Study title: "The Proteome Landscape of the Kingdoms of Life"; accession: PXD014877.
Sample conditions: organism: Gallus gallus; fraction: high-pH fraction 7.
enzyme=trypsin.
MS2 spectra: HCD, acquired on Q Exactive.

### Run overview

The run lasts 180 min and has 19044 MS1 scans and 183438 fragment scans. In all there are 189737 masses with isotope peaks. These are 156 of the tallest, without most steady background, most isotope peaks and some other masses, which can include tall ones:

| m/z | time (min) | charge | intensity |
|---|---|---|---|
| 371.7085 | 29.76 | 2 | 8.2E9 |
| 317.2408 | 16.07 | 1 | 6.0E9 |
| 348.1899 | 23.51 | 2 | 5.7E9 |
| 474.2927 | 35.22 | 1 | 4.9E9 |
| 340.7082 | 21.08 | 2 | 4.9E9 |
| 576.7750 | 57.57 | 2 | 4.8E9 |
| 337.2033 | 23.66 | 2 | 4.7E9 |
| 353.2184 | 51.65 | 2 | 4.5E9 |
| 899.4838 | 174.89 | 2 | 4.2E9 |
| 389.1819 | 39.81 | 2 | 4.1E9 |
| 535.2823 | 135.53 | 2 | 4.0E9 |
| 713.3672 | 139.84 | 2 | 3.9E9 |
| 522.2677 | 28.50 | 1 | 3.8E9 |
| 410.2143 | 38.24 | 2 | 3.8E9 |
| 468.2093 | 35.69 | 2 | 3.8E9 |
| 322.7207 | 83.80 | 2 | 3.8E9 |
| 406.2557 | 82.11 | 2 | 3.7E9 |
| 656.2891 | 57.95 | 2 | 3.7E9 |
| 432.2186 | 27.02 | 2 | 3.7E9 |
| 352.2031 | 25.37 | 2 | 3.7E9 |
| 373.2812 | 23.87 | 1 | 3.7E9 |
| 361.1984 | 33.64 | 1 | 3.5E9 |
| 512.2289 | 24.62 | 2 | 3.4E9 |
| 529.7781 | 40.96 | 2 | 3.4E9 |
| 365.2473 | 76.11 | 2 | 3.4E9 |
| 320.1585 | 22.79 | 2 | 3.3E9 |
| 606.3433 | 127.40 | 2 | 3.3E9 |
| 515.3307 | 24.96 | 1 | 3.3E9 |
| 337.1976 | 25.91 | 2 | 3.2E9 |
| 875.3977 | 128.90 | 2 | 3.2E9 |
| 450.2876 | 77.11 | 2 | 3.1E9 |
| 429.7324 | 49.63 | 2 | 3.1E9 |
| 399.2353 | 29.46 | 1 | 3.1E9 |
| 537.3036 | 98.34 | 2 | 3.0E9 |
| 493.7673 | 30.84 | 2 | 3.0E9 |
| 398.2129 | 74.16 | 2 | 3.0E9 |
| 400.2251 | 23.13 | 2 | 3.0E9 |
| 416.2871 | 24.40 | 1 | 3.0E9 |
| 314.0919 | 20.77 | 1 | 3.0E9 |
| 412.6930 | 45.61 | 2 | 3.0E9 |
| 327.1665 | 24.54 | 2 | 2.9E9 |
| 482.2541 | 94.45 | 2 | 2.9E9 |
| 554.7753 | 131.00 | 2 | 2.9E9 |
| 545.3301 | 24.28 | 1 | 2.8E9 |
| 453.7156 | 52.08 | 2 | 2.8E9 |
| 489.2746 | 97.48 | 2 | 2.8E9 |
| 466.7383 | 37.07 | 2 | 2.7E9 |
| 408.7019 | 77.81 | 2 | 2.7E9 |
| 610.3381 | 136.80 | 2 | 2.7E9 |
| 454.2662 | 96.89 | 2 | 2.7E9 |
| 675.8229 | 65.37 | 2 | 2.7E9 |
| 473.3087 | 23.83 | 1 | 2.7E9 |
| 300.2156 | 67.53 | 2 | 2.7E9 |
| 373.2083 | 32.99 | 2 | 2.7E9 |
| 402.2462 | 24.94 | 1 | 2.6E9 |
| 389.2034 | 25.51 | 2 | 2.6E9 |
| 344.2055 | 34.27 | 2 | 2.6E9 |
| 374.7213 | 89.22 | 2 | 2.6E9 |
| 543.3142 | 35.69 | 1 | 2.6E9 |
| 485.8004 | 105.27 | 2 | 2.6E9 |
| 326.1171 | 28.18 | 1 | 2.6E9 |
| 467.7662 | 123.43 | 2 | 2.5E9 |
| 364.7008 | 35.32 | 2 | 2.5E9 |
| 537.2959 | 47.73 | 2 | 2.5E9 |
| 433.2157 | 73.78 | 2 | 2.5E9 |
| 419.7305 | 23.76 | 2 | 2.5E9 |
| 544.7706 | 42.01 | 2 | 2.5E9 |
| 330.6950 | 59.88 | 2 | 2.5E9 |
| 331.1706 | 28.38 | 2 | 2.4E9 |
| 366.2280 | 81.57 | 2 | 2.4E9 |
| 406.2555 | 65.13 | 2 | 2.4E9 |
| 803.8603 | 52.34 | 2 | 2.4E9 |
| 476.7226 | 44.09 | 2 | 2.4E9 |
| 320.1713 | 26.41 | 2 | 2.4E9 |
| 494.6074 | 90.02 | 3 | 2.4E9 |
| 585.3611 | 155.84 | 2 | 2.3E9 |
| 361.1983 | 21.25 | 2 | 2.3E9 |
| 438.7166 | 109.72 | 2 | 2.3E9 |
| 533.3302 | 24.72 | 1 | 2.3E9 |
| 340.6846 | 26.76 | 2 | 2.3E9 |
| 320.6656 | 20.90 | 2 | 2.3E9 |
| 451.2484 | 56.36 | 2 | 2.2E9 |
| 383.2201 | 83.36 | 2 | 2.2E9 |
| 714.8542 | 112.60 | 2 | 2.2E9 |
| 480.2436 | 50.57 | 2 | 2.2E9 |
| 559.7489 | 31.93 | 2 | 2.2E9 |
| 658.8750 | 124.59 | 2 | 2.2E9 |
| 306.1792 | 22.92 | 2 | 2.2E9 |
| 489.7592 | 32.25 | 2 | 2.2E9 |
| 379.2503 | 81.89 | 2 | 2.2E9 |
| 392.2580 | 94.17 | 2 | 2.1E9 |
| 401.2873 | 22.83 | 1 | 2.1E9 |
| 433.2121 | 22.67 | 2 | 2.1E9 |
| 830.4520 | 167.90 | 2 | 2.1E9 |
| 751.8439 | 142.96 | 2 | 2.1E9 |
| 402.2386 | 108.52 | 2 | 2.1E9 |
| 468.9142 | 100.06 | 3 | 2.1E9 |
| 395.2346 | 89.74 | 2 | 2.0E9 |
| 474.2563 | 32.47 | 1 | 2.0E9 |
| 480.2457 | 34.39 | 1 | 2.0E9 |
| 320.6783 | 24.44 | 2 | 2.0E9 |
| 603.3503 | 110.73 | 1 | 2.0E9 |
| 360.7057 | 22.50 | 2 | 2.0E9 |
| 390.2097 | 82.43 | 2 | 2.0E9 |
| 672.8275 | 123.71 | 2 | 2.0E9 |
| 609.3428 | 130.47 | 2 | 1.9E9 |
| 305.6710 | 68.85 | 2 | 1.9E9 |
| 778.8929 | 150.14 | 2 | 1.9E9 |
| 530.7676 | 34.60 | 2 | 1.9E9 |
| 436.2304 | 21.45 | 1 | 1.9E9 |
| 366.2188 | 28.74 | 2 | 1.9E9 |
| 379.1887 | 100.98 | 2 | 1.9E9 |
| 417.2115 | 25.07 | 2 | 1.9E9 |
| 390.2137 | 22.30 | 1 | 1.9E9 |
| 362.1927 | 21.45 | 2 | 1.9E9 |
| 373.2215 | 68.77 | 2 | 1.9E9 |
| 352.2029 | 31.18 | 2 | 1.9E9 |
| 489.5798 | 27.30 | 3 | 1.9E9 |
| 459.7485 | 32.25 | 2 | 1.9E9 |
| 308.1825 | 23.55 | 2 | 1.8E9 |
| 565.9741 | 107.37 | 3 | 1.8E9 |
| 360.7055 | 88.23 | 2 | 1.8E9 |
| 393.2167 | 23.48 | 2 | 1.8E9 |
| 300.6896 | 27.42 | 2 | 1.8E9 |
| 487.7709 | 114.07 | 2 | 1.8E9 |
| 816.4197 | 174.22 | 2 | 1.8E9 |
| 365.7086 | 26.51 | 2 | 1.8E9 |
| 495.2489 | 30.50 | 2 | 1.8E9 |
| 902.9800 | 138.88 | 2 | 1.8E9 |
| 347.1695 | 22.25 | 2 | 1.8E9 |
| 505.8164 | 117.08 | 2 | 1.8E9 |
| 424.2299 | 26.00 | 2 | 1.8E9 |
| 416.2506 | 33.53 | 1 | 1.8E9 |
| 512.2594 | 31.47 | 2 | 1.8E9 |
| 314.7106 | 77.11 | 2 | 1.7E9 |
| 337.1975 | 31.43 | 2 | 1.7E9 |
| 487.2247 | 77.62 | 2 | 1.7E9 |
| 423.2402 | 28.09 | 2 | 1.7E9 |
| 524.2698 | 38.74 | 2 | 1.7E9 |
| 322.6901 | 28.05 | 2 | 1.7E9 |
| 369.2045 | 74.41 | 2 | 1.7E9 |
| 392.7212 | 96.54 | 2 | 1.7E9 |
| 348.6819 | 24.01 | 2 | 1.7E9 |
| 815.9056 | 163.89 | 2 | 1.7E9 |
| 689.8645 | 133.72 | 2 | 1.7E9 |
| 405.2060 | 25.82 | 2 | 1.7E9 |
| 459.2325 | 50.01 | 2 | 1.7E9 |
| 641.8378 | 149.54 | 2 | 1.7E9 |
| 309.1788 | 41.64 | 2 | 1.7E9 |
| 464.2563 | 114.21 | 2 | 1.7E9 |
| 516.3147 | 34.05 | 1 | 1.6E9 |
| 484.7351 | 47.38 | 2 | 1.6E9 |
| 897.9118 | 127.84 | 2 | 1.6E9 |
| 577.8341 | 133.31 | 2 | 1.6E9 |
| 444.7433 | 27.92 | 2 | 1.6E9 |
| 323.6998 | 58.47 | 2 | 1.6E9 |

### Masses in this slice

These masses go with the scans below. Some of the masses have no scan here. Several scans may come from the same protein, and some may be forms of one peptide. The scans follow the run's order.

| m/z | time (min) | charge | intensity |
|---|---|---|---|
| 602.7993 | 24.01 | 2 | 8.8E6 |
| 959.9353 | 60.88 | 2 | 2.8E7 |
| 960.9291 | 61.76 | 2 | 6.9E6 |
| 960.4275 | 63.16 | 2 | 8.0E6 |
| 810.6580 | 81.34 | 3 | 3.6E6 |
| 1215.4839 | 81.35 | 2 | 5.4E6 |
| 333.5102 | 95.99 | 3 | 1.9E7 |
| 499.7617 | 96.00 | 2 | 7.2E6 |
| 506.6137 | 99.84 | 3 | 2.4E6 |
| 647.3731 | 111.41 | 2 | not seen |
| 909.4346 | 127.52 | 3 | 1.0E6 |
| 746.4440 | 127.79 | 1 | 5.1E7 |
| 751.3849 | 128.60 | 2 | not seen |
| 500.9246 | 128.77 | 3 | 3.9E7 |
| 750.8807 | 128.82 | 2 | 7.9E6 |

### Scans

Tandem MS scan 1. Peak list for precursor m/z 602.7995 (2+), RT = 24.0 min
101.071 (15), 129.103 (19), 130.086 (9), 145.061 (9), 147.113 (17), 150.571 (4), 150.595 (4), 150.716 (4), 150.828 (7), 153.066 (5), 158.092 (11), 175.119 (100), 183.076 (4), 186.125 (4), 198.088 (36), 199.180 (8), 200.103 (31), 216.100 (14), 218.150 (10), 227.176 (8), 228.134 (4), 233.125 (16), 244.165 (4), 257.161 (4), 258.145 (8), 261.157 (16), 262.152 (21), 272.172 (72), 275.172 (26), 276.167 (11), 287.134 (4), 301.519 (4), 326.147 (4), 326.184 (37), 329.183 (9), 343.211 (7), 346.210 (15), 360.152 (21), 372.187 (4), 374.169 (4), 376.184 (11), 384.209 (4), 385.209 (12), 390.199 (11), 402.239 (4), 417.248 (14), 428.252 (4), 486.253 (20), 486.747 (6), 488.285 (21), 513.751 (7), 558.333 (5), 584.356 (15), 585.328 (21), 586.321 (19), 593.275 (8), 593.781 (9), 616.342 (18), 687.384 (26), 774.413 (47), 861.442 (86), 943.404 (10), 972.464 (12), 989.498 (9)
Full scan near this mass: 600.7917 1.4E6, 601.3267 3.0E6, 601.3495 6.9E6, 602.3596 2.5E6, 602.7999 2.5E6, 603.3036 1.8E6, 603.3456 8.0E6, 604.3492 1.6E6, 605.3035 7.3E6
Peptide: GSAQSSAQAAAGAK
Match confidence: 0.99
From: AT-rich interaction domain 1A (ARID1A, A0A8V0YQD7)
Ions assigned: [(147.11, "y(1)"), (218.15, "y(2)"), (275.17, "y(3)"), (346.21, "y(4)"), (417.25, "y(5)"), (488.29, "y(6)"), (616.34, "y(7)"), (687.38, "y(8)"), (774.41, "y(9)"), (861.44, "y(10)"), (989.50, "y(11)"), (145.06, "b(2)"), (216.10, "b(3)"), (129.10, "y(1)-H2O"), (130.09, "y(1)-NH3"), (257.16, "y(3)-H2O"), (258.15, "y(3)-NH3"), (329.18, "y(4)-NH3"), (972.46, "y(11)-NH3"), (486.25, "y(11)-H2O++"), (486.75, "y(11)-NH3++"), (198.09, "b(3)-H2O"), (326.15, "b(4)-H2O"), (200.10, "int AQ"), (287.13, "int SAQ"), (374.17, "int SAQS"), (101.07, "imm(Q)")]

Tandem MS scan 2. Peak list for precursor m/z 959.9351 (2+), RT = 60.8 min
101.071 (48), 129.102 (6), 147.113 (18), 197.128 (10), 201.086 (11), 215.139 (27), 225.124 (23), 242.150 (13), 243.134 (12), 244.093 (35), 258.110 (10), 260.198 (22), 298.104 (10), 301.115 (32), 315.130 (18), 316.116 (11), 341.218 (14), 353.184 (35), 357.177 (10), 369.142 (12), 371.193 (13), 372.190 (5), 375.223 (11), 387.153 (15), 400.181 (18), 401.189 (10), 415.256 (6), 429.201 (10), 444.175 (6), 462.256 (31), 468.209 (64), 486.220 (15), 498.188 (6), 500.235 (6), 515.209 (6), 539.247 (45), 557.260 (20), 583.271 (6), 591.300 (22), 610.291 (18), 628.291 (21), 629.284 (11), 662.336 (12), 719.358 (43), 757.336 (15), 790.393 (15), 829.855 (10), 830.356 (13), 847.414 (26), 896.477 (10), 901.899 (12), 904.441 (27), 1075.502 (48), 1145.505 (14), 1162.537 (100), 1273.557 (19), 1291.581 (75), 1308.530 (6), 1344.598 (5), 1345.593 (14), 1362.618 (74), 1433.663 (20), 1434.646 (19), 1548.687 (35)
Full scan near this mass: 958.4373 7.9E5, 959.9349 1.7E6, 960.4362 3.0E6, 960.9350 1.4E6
Peptide: ELQDAAESNGGGAGAESDLK
Match confidence: 0.99
From: AT-rich interaction domain 1A (ARID1A, A0A8V0YQD7)
Ions assigned: [(147.11, "y(1)"), (260.20, "y(2)"), (375.22, "y(3)"), (462.26, "y(4)"), (591.30, "y(5)"), (662.34, "y(6)"), (719.36, "y(7)"), (790.39, "y(8)"), (847.41, "y(9)"), (904.44, "y(10)"), (1075.50, "y(12)"), (1162.54, "y(13)"), (1291.58, "y(14)"), (1362.62, "y(15)"), (1433.66, "y(16)"), (1548.69, "y(17)"), (243.13, "b(2)"), (371.19, "b(3)"), (486.22, "b(4)"), (557.26, "b(5)"), (628.29, "b(6)"), (757.34, "b(7)"), (129.10, "y(1)-H2O"), (1145.51, "y(13)-NH3"), (1273.56, "y(14)-H2O"), (1344.60, "y(15)-H2O"), (1345.59, "y(15)-NH3"), (830.36, "y(18)-NH3++"), (225.12, "b(2)-H2O"), (353.18, "b(3)-H2O"), (468.21, "b(4)-H2O"), (539.25, "b(5)-H2O"), (610.29, "b(6)-H2O"), (215.14, "a(2)"), (201.09, "int AE"), (242.15, "int LQ"), (244.09, "int QD"), (258.11, "int DAA"), (315.13, "int QDA"), (357.18, "int LQD"), (387.15, "int DAAE"), (101.07, "imm(Q)")]

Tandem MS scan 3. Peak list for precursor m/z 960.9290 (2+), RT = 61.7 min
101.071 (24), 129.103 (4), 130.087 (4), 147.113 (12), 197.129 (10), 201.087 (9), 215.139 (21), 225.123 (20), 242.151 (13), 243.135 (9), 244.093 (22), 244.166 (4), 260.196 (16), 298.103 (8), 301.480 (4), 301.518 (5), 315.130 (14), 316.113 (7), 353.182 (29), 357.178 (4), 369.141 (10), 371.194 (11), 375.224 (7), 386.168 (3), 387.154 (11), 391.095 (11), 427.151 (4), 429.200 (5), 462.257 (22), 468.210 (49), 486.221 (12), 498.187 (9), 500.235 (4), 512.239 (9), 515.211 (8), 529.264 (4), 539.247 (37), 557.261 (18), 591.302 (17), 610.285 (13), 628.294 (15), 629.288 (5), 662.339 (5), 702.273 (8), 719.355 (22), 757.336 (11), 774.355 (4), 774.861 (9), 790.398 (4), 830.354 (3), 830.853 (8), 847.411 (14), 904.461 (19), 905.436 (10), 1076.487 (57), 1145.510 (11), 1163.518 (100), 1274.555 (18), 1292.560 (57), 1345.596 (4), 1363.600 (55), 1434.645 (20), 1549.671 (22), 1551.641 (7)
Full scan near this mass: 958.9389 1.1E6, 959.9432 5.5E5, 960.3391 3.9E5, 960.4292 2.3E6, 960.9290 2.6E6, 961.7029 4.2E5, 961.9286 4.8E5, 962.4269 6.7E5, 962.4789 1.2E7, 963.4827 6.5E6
Peptide: ELQDAAESN(deam)GGGAGAESDLK isolated at M+1
Match confidence: 0.90
From: AT-rich interaction domain 1A (ARID1A, A0A8V0YQD7)
Ions assigned: [(147.11, "y(1)"), (260.20, "y(2)"), (375.22, "y(3)"), (462.26, "y(4)"), (591.30, "y(5)"), (662.34, "y(6)"), (719.36, "y(7)"), (790.40, "y(8)"), (847.41, "y(9)"), (1076.49, "y(12)"), (1163.52, "y(13)"), (1292.56, "y(14)"), (1363.60, "y(15)"), (1434.65, "y(16)"), (1549.67, "y(17)"), (243.14, "b(2)"), (371.19, "b(3)"), (486.22, "b(4)"), (557.26, "b(5)"), (628.29, "b(6)"), (757.34, "b(7)"), (129.10, "y(1)-H2O"), (130.09, "y(1)-NH3"), (1145.51, "y(13)-H2O"), (1274.56, "y(14)-H2O"), (1345.60, "y(15)-H2O"), (830.35, "y(18)-H2O++"), (830.85, "y(18)-NH3++"), (225.12, "b(2)-H2O"), (353.18, "b(3)-H2O"), (468.21, "b(4)-H2O"), (539.25, "b(5)-H2O"), (610.29, "b(6)-H2O"), (215.14, "a(2)"), (529.26, "a(5)"), (201.09, "int AE"), (242.15, "int LQ"), (244.09, "int QD"), (315.13, "int QDA"), (357.18, "int LQD"), (386.17, "int QDAA"), (387.15, "int DAAE"), (101.07, "imm(Q)")]

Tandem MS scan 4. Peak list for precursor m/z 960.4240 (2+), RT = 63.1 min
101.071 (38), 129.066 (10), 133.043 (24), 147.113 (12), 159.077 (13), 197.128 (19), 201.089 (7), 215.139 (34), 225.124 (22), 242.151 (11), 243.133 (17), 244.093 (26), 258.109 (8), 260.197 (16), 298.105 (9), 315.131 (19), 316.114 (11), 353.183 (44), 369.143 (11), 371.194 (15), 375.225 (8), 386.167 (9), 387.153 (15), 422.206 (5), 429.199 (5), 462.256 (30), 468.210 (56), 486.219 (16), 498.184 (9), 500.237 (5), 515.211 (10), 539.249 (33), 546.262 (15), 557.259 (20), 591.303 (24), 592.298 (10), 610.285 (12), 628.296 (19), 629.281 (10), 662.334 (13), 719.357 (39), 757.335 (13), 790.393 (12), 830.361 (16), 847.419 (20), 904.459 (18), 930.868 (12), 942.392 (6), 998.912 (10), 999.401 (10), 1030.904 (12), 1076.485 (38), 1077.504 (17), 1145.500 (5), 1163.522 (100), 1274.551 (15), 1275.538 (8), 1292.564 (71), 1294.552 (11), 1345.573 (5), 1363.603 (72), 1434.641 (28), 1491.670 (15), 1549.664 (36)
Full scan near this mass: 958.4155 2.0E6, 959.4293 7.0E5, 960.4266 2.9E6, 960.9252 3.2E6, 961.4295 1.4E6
Compared with scan 2, the neutral mass is about 0.98 Da heavier. Shared peaks include scan 2's y(2), y(3), y(4), y(5), y(6), y(7), y(8) and y(9). Moved by the same mass: that scan's y(12) to 1076.49, y(13) to 1163.52, y(14) to 1292.56, y(15) to 1363.60, y(16) to 1434.64.
Peptide: ELQDAAESN(deam)GGGAGAESDLK
Match confidence: 0.95
From: AT-rich interaction domain 1A (ARID1A, A0A8V0YQD7)
Ions assigned: [(147.11, "y(1)"), (260.20, "y(2)"), (375.23, "y(3)"), (462.26, "y(4)"), (591.30, "y(5)"), (662.33, "y(6)"), (719.36, "y(7)"), (790.39, "y(8)"), (847.42, "y(9)"), (1076.49, "y(12)"), (1163.52, "y(13)"), (1292.56, "y(14)"), (1363.60, "y(15)"), (1434.64, "y(16)"), (1549.66, "y(17)"), (243.13, "b(2)"), (371.19, "b(3)"), (486.22, "b(4)"), (557.26, "b(5)"), (628.30, "b(6)"), (757.34, "b(7)"), (1145.50, "y(13)-H2O"), (1274.55, "y(14)-H2O"), (1275.54, "y(14)-NH3"), (830.36, "y(18)-H2O++"), (225.12, "b(2)-H2O"), (353.18, "b(3)-H2O"), (468.21, "b(4)-H2O"), (539.25, "b(5)-H2O"), (610.29, "b(6)-H2O"), (999.40, "b(10)-NH3"), (215.14, "a(2)"), (129.07, "int GA"), (201.09, "int AE"), (242.15, "int LQ"), (244.09, "int QD"), (258.11, "int DAA"), (315.13, "int QDA"), (386.17, "int QDAA"), (387.15, "int DAAE"), (101.07, "imm(Q)")]

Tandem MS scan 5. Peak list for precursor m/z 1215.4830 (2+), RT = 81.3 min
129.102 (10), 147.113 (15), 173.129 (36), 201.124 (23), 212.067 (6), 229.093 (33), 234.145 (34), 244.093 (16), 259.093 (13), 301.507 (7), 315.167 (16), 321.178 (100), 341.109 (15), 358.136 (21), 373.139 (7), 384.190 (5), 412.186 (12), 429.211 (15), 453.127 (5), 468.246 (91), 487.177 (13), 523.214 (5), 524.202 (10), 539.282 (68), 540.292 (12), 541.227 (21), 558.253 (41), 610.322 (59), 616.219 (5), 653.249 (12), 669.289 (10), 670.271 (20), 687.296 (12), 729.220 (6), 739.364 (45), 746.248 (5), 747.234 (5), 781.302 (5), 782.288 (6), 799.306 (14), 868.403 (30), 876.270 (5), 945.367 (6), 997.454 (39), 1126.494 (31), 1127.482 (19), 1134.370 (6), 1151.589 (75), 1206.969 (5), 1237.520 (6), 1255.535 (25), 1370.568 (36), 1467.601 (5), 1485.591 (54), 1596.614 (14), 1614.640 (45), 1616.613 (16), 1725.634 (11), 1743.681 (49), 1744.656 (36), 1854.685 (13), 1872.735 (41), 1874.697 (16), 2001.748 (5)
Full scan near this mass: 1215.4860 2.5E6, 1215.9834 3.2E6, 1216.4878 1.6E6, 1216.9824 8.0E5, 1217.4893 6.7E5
Peptide: SLNNEEEEDDEEEEEAAFSSK
Match confidence: 0.99
From: AT-rich interaction domain 1A (ARID1A, A0A8V0YQD7)
Ions assigned: [(147.11, "y(1)"), (234.15, "y(2)"), (321.18, "y(3)"), (468.25, "y(4)"), (539.28, "y(5)"), (610.32, "y(6)"), (739.36, "y(7)"), (868.40, "y(8)"), (997.45, "y(9)"), (1126.49, "y(10)"), (1255.54, "y(11)"), (1370.57, "y(12)"), (1485.59, "y(13)"), (1614.64, "y(14)"), (1743.68, "y(15)"), (1872.74, "y(16)"), (2001.75, "y(17)"), (201.12, "b(2)"), (315.17, "b(3)"), (429.21, "b(4)"), (558.25, "b(5)"), (687.30, "b(6)"), (129.10, "y(1)-H2O"), (1237.52, "y(11)-H2O"), (1596.61, "y(14)-H2O"), (1854.69, "y(16)-H2O"), (412.19, "b(4)-NH3"), (541.23, "b(5)-NH3"), (669.29, "b(6)-H2O"), (670.27, "b(6)-NH3"), (799.31, "b(7)-NH3"), (173.13, "a(2)"), (1206.97, "precursor-NH3++"), (229.09, "int NN"), (244.09, "int NE"), (259.09, "int EE"), (358.14, "int NNE"), (373.14, "int NEE"), (487.18, "int NNEE")]

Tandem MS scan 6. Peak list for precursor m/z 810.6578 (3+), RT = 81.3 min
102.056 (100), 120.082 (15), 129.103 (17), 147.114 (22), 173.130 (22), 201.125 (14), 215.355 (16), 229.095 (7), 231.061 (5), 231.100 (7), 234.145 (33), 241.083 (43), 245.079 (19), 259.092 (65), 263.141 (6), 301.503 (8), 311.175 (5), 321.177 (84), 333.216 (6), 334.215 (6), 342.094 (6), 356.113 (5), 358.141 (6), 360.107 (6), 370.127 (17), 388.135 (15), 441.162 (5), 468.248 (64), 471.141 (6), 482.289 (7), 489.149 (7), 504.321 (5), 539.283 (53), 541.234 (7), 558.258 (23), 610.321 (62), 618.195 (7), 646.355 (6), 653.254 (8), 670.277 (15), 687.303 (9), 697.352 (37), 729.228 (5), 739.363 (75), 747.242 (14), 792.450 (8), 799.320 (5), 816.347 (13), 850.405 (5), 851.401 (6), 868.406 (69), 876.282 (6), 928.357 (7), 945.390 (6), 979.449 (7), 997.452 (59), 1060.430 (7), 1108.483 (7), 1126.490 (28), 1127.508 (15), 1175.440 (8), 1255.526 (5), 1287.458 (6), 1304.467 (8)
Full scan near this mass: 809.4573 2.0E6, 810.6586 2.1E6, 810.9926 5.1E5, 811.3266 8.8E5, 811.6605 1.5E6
The same neutral mass as scan 5, at another charge and at about the same time. Recurring here: scan 5's y(4), y(5), y(6), y(7), y(8), y(9), y(10) and y(11).
Peptide: SLNNEEEEDDEEEEEAAFSSK
Match confidence: 0.99
From: AT-rich interaction domain 1A (ARID1A, A0A8V0YQD7)
Ions assigned: [(147.11, "y(1)"), (234.15, "y(2)"), (321.18, "y(3)"), (468.25, "y(4)"), (539.28, "y(5)"), (610.32, "y(6)"), (739.36, "y(7)"), (868.41, "y(8)"), (997.45, "y(9)"), (1126.49, "y(10)"), (1255.53, "y(11)"), (201.13, "b(2)"), (558.26, "b(5)"), (687.30, "b(6)"), (816.35, "b(7)"), (945.39, "b(8)"), (1175.44, "b(10)"), (1304.47, "b(11)"), (129.10, "y(1)-H2O"), (850.41, "y(8)-H2O"), (979.45, "y(9)-H2O"), (1108.48, "y(10)-H2O"), (541.23, "b(5)-NH3"), (670.28, "b(6)-NH3"), (799.32, "b(7)-NH3"), (928.36, "b(8)-NH3"), (1287.46, "b(11)-NH3"), (173.13, "a(2)"), (229.10, "int NN"), (231.06, "int DD"), (231.10, "int EE-CO"), (241.08, "int EE-H2O"), (245.08, "int ED"), (259.09, "int EE"), (342.09, "int EDD-H2O"), (360.11, "int EDD"), (370.13, "int EEE-H2O"), (388.14, "int EEE"), (489.15, "int EEDD"), (102.06, "imm(E)"), (120.08, "imm(F)")]

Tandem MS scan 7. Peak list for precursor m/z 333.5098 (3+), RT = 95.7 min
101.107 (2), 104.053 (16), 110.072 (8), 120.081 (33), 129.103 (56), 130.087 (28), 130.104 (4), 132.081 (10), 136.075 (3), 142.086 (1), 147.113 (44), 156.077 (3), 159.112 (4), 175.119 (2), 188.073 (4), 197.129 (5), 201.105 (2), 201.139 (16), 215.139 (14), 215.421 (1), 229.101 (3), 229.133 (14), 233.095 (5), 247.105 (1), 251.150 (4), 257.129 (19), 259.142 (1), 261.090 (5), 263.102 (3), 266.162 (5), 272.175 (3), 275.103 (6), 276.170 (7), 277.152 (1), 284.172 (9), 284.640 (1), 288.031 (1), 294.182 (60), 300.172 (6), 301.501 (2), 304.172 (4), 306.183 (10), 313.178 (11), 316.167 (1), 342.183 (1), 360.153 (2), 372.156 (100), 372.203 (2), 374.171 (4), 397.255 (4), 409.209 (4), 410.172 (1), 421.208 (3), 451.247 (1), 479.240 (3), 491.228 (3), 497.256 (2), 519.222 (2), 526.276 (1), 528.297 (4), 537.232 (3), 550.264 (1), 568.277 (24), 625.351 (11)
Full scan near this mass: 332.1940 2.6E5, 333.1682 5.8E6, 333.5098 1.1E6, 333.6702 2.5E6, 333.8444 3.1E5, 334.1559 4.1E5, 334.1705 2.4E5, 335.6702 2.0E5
Peptide: MELPMIHK
Match confidence: 0.99
From: AT-rich interaction domain 1A (ARID1A, A0A8V0YQD7)
Ions assigned: [(147.11, "y(1)"), (284.17, "y(2)"), (397.26, "y(3)"), (528.30, "y(4)"), (625.35, "y(5)"), (313.18, "y(5)++"), (261.09, "b(2)"), (374.17, "b(3)"), (129.10, "y(1)-H2O"), (130.09, "y(1)-NH3"), (266.16, "y(2)-H2O"), (233.10, "a(2)"), (342.18, "int LPM"), (479.24, "int PMIH"), (101.11, "imm(K)"), (104.05, "imm(M)"), (110.07, "imm(H)"), (130.10, "y(1)-H2O M+1")]

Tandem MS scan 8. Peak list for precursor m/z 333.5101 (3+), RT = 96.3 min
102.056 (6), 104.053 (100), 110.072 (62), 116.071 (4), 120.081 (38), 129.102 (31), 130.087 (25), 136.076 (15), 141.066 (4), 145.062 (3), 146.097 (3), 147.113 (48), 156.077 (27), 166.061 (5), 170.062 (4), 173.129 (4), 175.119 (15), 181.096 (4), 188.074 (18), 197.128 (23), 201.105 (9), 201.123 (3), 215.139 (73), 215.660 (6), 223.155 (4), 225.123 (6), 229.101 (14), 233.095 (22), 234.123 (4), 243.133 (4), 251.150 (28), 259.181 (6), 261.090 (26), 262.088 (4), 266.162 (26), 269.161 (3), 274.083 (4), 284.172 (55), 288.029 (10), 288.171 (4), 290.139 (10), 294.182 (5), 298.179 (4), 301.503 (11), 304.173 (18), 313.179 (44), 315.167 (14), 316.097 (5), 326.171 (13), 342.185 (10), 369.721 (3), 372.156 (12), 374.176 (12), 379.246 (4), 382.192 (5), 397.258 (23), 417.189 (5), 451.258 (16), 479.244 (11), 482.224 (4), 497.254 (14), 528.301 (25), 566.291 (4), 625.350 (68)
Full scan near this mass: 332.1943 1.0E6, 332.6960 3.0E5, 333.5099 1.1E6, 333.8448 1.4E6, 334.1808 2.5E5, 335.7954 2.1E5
The same precursor as scan 7. Recurring here: that scan's b(2), b(3), y(1), y(2), y(3), y(4), y(5) and y(5)++.
Peptide: MELPMIHK
Match confidence: 0.99
From: AT-rich interaction domain 1A (ARID1A, A0A8V0YQD7)
Ions assigned: [(147.11, "y(1)"), (284.17, "y(2)"), (397.26, "y(3)"), (528.30, "y(4)"), (625.35, "y(5)"), (313.18, "y(5)++"), (369.72, "y(6)++"), (261.09, "b(2)"), (374.18, "b(3)"), (129.10, "y(1)-H2O"), (130.09, "y(1)-NH3"), (266.16, "y(2)-H2O"), (379.25, "y(3)-H2O"), (233.10, "a(2)"), (201.11, "int PM-CO"), (215.14, "int EL-CO"), (223.16, "int IH-CO"), (225.12, "int EL-H2O"), (229.10, "int PM"), (243.13, "int EL"), (251.15, "int IH"), (342.19, "int LPM"), (382.19, "int MIH"), (479.24, "int PMIH"), (102.06, "imm(E)"), (104.05, "imm(M)"), (110.07, "imm(H)")]

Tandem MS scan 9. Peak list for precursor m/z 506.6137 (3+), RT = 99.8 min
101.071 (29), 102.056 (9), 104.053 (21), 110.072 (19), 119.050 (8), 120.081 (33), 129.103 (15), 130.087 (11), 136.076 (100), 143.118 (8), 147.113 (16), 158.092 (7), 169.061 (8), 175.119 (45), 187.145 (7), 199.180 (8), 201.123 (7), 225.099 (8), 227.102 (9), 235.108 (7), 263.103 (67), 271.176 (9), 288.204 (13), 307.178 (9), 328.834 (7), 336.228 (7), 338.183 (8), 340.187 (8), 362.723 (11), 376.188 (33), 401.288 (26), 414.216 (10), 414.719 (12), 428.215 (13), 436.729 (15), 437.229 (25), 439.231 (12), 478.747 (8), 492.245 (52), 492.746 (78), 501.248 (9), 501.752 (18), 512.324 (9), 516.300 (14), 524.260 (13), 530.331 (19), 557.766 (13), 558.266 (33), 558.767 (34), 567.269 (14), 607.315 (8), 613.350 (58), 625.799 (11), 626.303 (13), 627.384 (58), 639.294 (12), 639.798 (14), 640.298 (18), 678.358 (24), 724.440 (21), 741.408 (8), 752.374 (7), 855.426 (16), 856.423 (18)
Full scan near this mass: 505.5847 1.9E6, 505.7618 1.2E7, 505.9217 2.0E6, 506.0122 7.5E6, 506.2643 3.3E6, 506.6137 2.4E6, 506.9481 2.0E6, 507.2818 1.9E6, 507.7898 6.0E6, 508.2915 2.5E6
Peptide: SHITPAAVQPPMIR
Match confidence: 0.99
From: AT-rich interaction domain 1A (ARID1A, A0A8V0YQD7)
Ions assigned: [(175.12, "y(1)"), (288.20, "y(2)"), (516.30, "y(4)"), (613.35, "y(5)"), (307.18, "y(5)++"), (741.41, "y(6)"), (225.10, "b(2)"), (338.18, "b(3)"), (439.23, "b(4)"), (607.32, "b(6)"), (678.36, "b(7)"), (158.09, "y(1)-NH3"), (271.18, "y(2)-NH3"), (101.07, "imm(Q)"), (104.05, "imm(M)"), (110.07, "imm(H)")]

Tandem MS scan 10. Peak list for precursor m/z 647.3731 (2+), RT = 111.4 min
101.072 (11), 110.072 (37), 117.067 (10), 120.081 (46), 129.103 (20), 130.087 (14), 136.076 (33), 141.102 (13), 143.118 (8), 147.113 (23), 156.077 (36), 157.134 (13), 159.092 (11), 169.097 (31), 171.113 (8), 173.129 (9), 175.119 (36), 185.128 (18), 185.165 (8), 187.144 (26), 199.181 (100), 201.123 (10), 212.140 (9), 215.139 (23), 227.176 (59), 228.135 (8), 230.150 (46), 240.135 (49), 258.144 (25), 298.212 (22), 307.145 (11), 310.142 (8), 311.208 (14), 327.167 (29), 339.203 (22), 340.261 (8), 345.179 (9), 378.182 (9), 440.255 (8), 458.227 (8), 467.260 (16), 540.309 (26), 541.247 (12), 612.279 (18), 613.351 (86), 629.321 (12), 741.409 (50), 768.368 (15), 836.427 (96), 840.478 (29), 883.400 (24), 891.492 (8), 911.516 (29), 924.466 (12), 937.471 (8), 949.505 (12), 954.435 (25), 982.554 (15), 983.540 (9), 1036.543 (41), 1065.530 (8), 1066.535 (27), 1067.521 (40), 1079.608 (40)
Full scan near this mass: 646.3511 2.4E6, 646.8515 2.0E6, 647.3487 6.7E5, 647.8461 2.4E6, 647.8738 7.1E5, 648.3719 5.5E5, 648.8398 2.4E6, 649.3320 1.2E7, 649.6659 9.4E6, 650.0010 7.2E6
Compared with scan 9, this peptide measures about 224.09 Da lighter. Recurring here: that scan's y(1), y(5) and y(6). Shifted by that mass: scan 9's b(4) to 215.14 (b(2) here).
Peptide: ITPAAVQPPMIR
Match confidence: 0.99
From: AT-rich interaction domain 1A (ARID1A, A0A8V0YQD7)
Ions assigned: [(175.12, "y(1)"), (613.35, "y(5)"), (741.41, "y(6)"), (840.48, "y(7)"), (911.52, "y(8)"), (982.55, "y(9)"), (1079.61, "y(10)"), (540.31, "y(10)++"), (215.14, "b(2)"), (187.14, "a(2)"), (240.14, "int PAA"), (339.20, "int PAAV"), (467.26, "int PAAVQ"), (101.07, "imm(Q)")]

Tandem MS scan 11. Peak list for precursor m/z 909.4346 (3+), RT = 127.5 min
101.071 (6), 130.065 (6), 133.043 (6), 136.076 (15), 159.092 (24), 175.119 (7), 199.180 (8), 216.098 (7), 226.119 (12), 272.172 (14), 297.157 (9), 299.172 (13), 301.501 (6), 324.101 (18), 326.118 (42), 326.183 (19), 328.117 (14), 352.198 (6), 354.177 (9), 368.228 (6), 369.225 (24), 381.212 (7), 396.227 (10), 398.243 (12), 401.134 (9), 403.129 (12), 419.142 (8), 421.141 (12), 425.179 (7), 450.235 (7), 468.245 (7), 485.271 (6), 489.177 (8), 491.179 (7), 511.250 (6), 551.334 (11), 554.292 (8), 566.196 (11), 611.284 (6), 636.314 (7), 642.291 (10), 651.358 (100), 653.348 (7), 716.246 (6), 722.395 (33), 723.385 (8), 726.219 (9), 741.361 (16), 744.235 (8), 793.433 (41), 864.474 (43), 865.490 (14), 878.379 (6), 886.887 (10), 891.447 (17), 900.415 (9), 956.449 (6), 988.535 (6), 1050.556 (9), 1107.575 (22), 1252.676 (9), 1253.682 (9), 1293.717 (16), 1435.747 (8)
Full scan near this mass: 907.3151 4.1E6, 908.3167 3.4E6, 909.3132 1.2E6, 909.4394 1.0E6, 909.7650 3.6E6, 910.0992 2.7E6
Peptide: GPAAVDMVSQYGGGNSQGWAAAPGGAPPR
Match confidence: 0.90
From: AT-rich interaction domain 1A (ARID1A, A0A8V0YQD7)
Ions assigned: [(175.12, "y(1)"), (272.17, "y(2)"), (369.23, "y(3)"), (651.36, "y(7)"), (326.18, "y(7)++"), (722.40, "y(8)"), (793.43, "y(9)"), (864.47, "y(10)"), (1050.56, "y(11)"), (1107.58, "y(12)"), (554.29, "y(12)++"), (226.12, "b(3)"), (297.16, "b(4)"), (396.23, "b(5)"), (511.25, "b(6)"), (642.29, "b(7)"), (741.36, "b(8)"), (956.45, "b(10)"), (352.20, "y(3)-NH3"), (368.23, "a(5)"), (216.10, "int SQ"), (101.07, "imm(Q)"), (136.08, "imm(Y)"), (159.09, "imm(W)")]

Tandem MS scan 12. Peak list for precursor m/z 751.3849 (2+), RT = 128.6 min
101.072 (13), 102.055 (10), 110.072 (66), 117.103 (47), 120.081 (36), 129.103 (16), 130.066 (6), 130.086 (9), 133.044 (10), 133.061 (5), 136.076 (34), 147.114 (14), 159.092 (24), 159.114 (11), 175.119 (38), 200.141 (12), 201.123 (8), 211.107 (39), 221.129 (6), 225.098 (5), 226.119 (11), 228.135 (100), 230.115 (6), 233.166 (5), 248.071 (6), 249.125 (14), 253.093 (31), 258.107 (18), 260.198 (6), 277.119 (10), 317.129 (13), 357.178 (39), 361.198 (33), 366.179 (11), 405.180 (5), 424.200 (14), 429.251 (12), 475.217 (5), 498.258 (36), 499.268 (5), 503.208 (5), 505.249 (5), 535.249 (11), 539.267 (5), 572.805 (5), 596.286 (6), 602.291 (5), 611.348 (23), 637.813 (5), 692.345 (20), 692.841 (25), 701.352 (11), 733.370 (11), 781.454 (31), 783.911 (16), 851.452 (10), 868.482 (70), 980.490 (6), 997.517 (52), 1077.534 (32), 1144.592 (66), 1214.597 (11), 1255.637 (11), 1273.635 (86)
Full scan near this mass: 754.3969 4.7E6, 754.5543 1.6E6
Peptide: VQEFESGLLHWR isolated at M+1
Match confidence: 0.99
From: AT-rich interaction domain 1A (ARID1A, A0A8V0YQD7)
Ions assigned: [(175.12, "y(1)"), (361.20, "y(2)"), (498.26, "y(3)"), (611.35, "y(4)"), (781.45, "y(6)"), (868.48, "y(7)"), (997.52, "y(8)"), (499.27, "y(8)++"), (1144.59, "y(9)"), (572.81, "y(9)++"), (1273.64, "y(10)"), (701.35, "y(11)++"), (228.14, "b(2)"), (357.18, "b(3)"), (851.45, "y(7)-NH3"), (980.49, "y(8)-NH3"), (1255.64, "y(10)-H2O"), (692.35, "y(11)-H2O++"), (692.84, "y(11)-NH3++"), (211.11, "b(2)-NH3"), (200.14, "a(2)"), (230.12, "int QE-CO"), (249.13, "int EF-CO"), (258.11, "int QE"), (277.12, "int EF"), (405.18, "int QEF"), (101.07, "imm(Q)"), (102.06, "imm(E)"), (110.07, "imm(H)"), (120.08, "imm(F)"), (159.09, "imm(W)")]

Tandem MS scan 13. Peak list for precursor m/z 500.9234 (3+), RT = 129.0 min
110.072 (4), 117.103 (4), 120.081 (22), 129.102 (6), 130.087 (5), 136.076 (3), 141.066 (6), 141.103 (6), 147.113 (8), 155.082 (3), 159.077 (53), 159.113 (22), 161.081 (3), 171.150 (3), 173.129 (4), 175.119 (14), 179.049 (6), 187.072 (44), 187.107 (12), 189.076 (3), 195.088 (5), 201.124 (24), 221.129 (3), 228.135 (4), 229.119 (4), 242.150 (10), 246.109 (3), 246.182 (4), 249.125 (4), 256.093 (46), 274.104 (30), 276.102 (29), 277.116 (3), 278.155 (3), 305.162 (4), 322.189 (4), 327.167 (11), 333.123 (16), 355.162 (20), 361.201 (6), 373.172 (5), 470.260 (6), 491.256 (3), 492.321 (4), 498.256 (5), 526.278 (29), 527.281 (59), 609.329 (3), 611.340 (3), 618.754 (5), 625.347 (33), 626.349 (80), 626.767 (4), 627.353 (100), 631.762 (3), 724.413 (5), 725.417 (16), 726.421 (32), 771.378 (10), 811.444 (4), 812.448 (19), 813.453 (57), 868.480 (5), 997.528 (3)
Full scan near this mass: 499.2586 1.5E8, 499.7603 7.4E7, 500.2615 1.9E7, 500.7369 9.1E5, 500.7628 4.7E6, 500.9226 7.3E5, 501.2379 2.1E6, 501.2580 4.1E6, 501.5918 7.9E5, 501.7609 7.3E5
Peptide: VQEFESGLLHWR
Match confidence: 0.90
From: AT-rich interaction domain 1A (ARID1A, A0A8V0YQD7)
Ions assigned: [(175.12, "y(1)"), (361.20, "y(2)"), (498.26, "y(3)"), (611.34, "y(4)"), (724.41, "y(5)"), (868.48, "y(7)"), (997.53, "y(8)"), (228.14, "b(2)"), (110.07, "imm(H)"), (120.08, "imm(F)")]

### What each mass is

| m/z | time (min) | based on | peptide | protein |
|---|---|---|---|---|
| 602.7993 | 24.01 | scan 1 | GSAQSSAQAAAGAK | ARID1A |
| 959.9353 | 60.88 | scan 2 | ELQDAAESNGGGAGAESDLK | ARID1A |
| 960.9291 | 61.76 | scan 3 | ELQDAAESN(deam)GGGAGAESDLK isolated at M+1 | ARID1A |
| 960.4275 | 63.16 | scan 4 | ELQDAAESN(deam)GGGAGAESDLK | ARID1A |
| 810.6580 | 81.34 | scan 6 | SLNNEEEEDDEEEEEAAFSSK | ARID1A |
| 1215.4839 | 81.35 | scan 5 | SLNNEEEEDDEEEEEAAFSSK | ARID1A |
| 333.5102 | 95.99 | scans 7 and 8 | MELPMIHK | ARID1A |
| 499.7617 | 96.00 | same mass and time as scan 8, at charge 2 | MELPMIHK | ARID1A |
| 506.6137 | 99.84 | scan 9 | SHITPAAVQPPMIR | ARID1A |
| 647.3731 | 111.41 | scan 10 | ITPAAVQPPMIR | ARID1A |
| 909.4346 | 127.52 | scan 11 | GPAAVDMVSQYGGGNSQGWAAAPGGAPPR | ARID1A |
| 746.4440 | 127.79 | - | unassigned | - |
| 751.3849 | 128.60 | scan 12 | VQEFESGLLHWR isolated at M+1 | ARID1A |
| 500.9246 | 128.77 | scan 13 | VQEFESGLLHWR | ARID1A |
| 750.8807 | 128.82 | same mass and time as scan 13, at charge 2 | VQEFESGLLHWR | ARID1A |

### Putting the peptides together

- Scans 1, 2, 3, 4, 5, 6, 7, 8, 9, 10, 11, 12 and 13: 8 peptides of AT-rich interaction domain 1A (ARID1A, A0A8V0YQD7). These scans cover residues 59-78, 244-257, 328-356, 1619-1632, 1765-1785, 1826-1837 and 1855-1862 of its 2277 residues.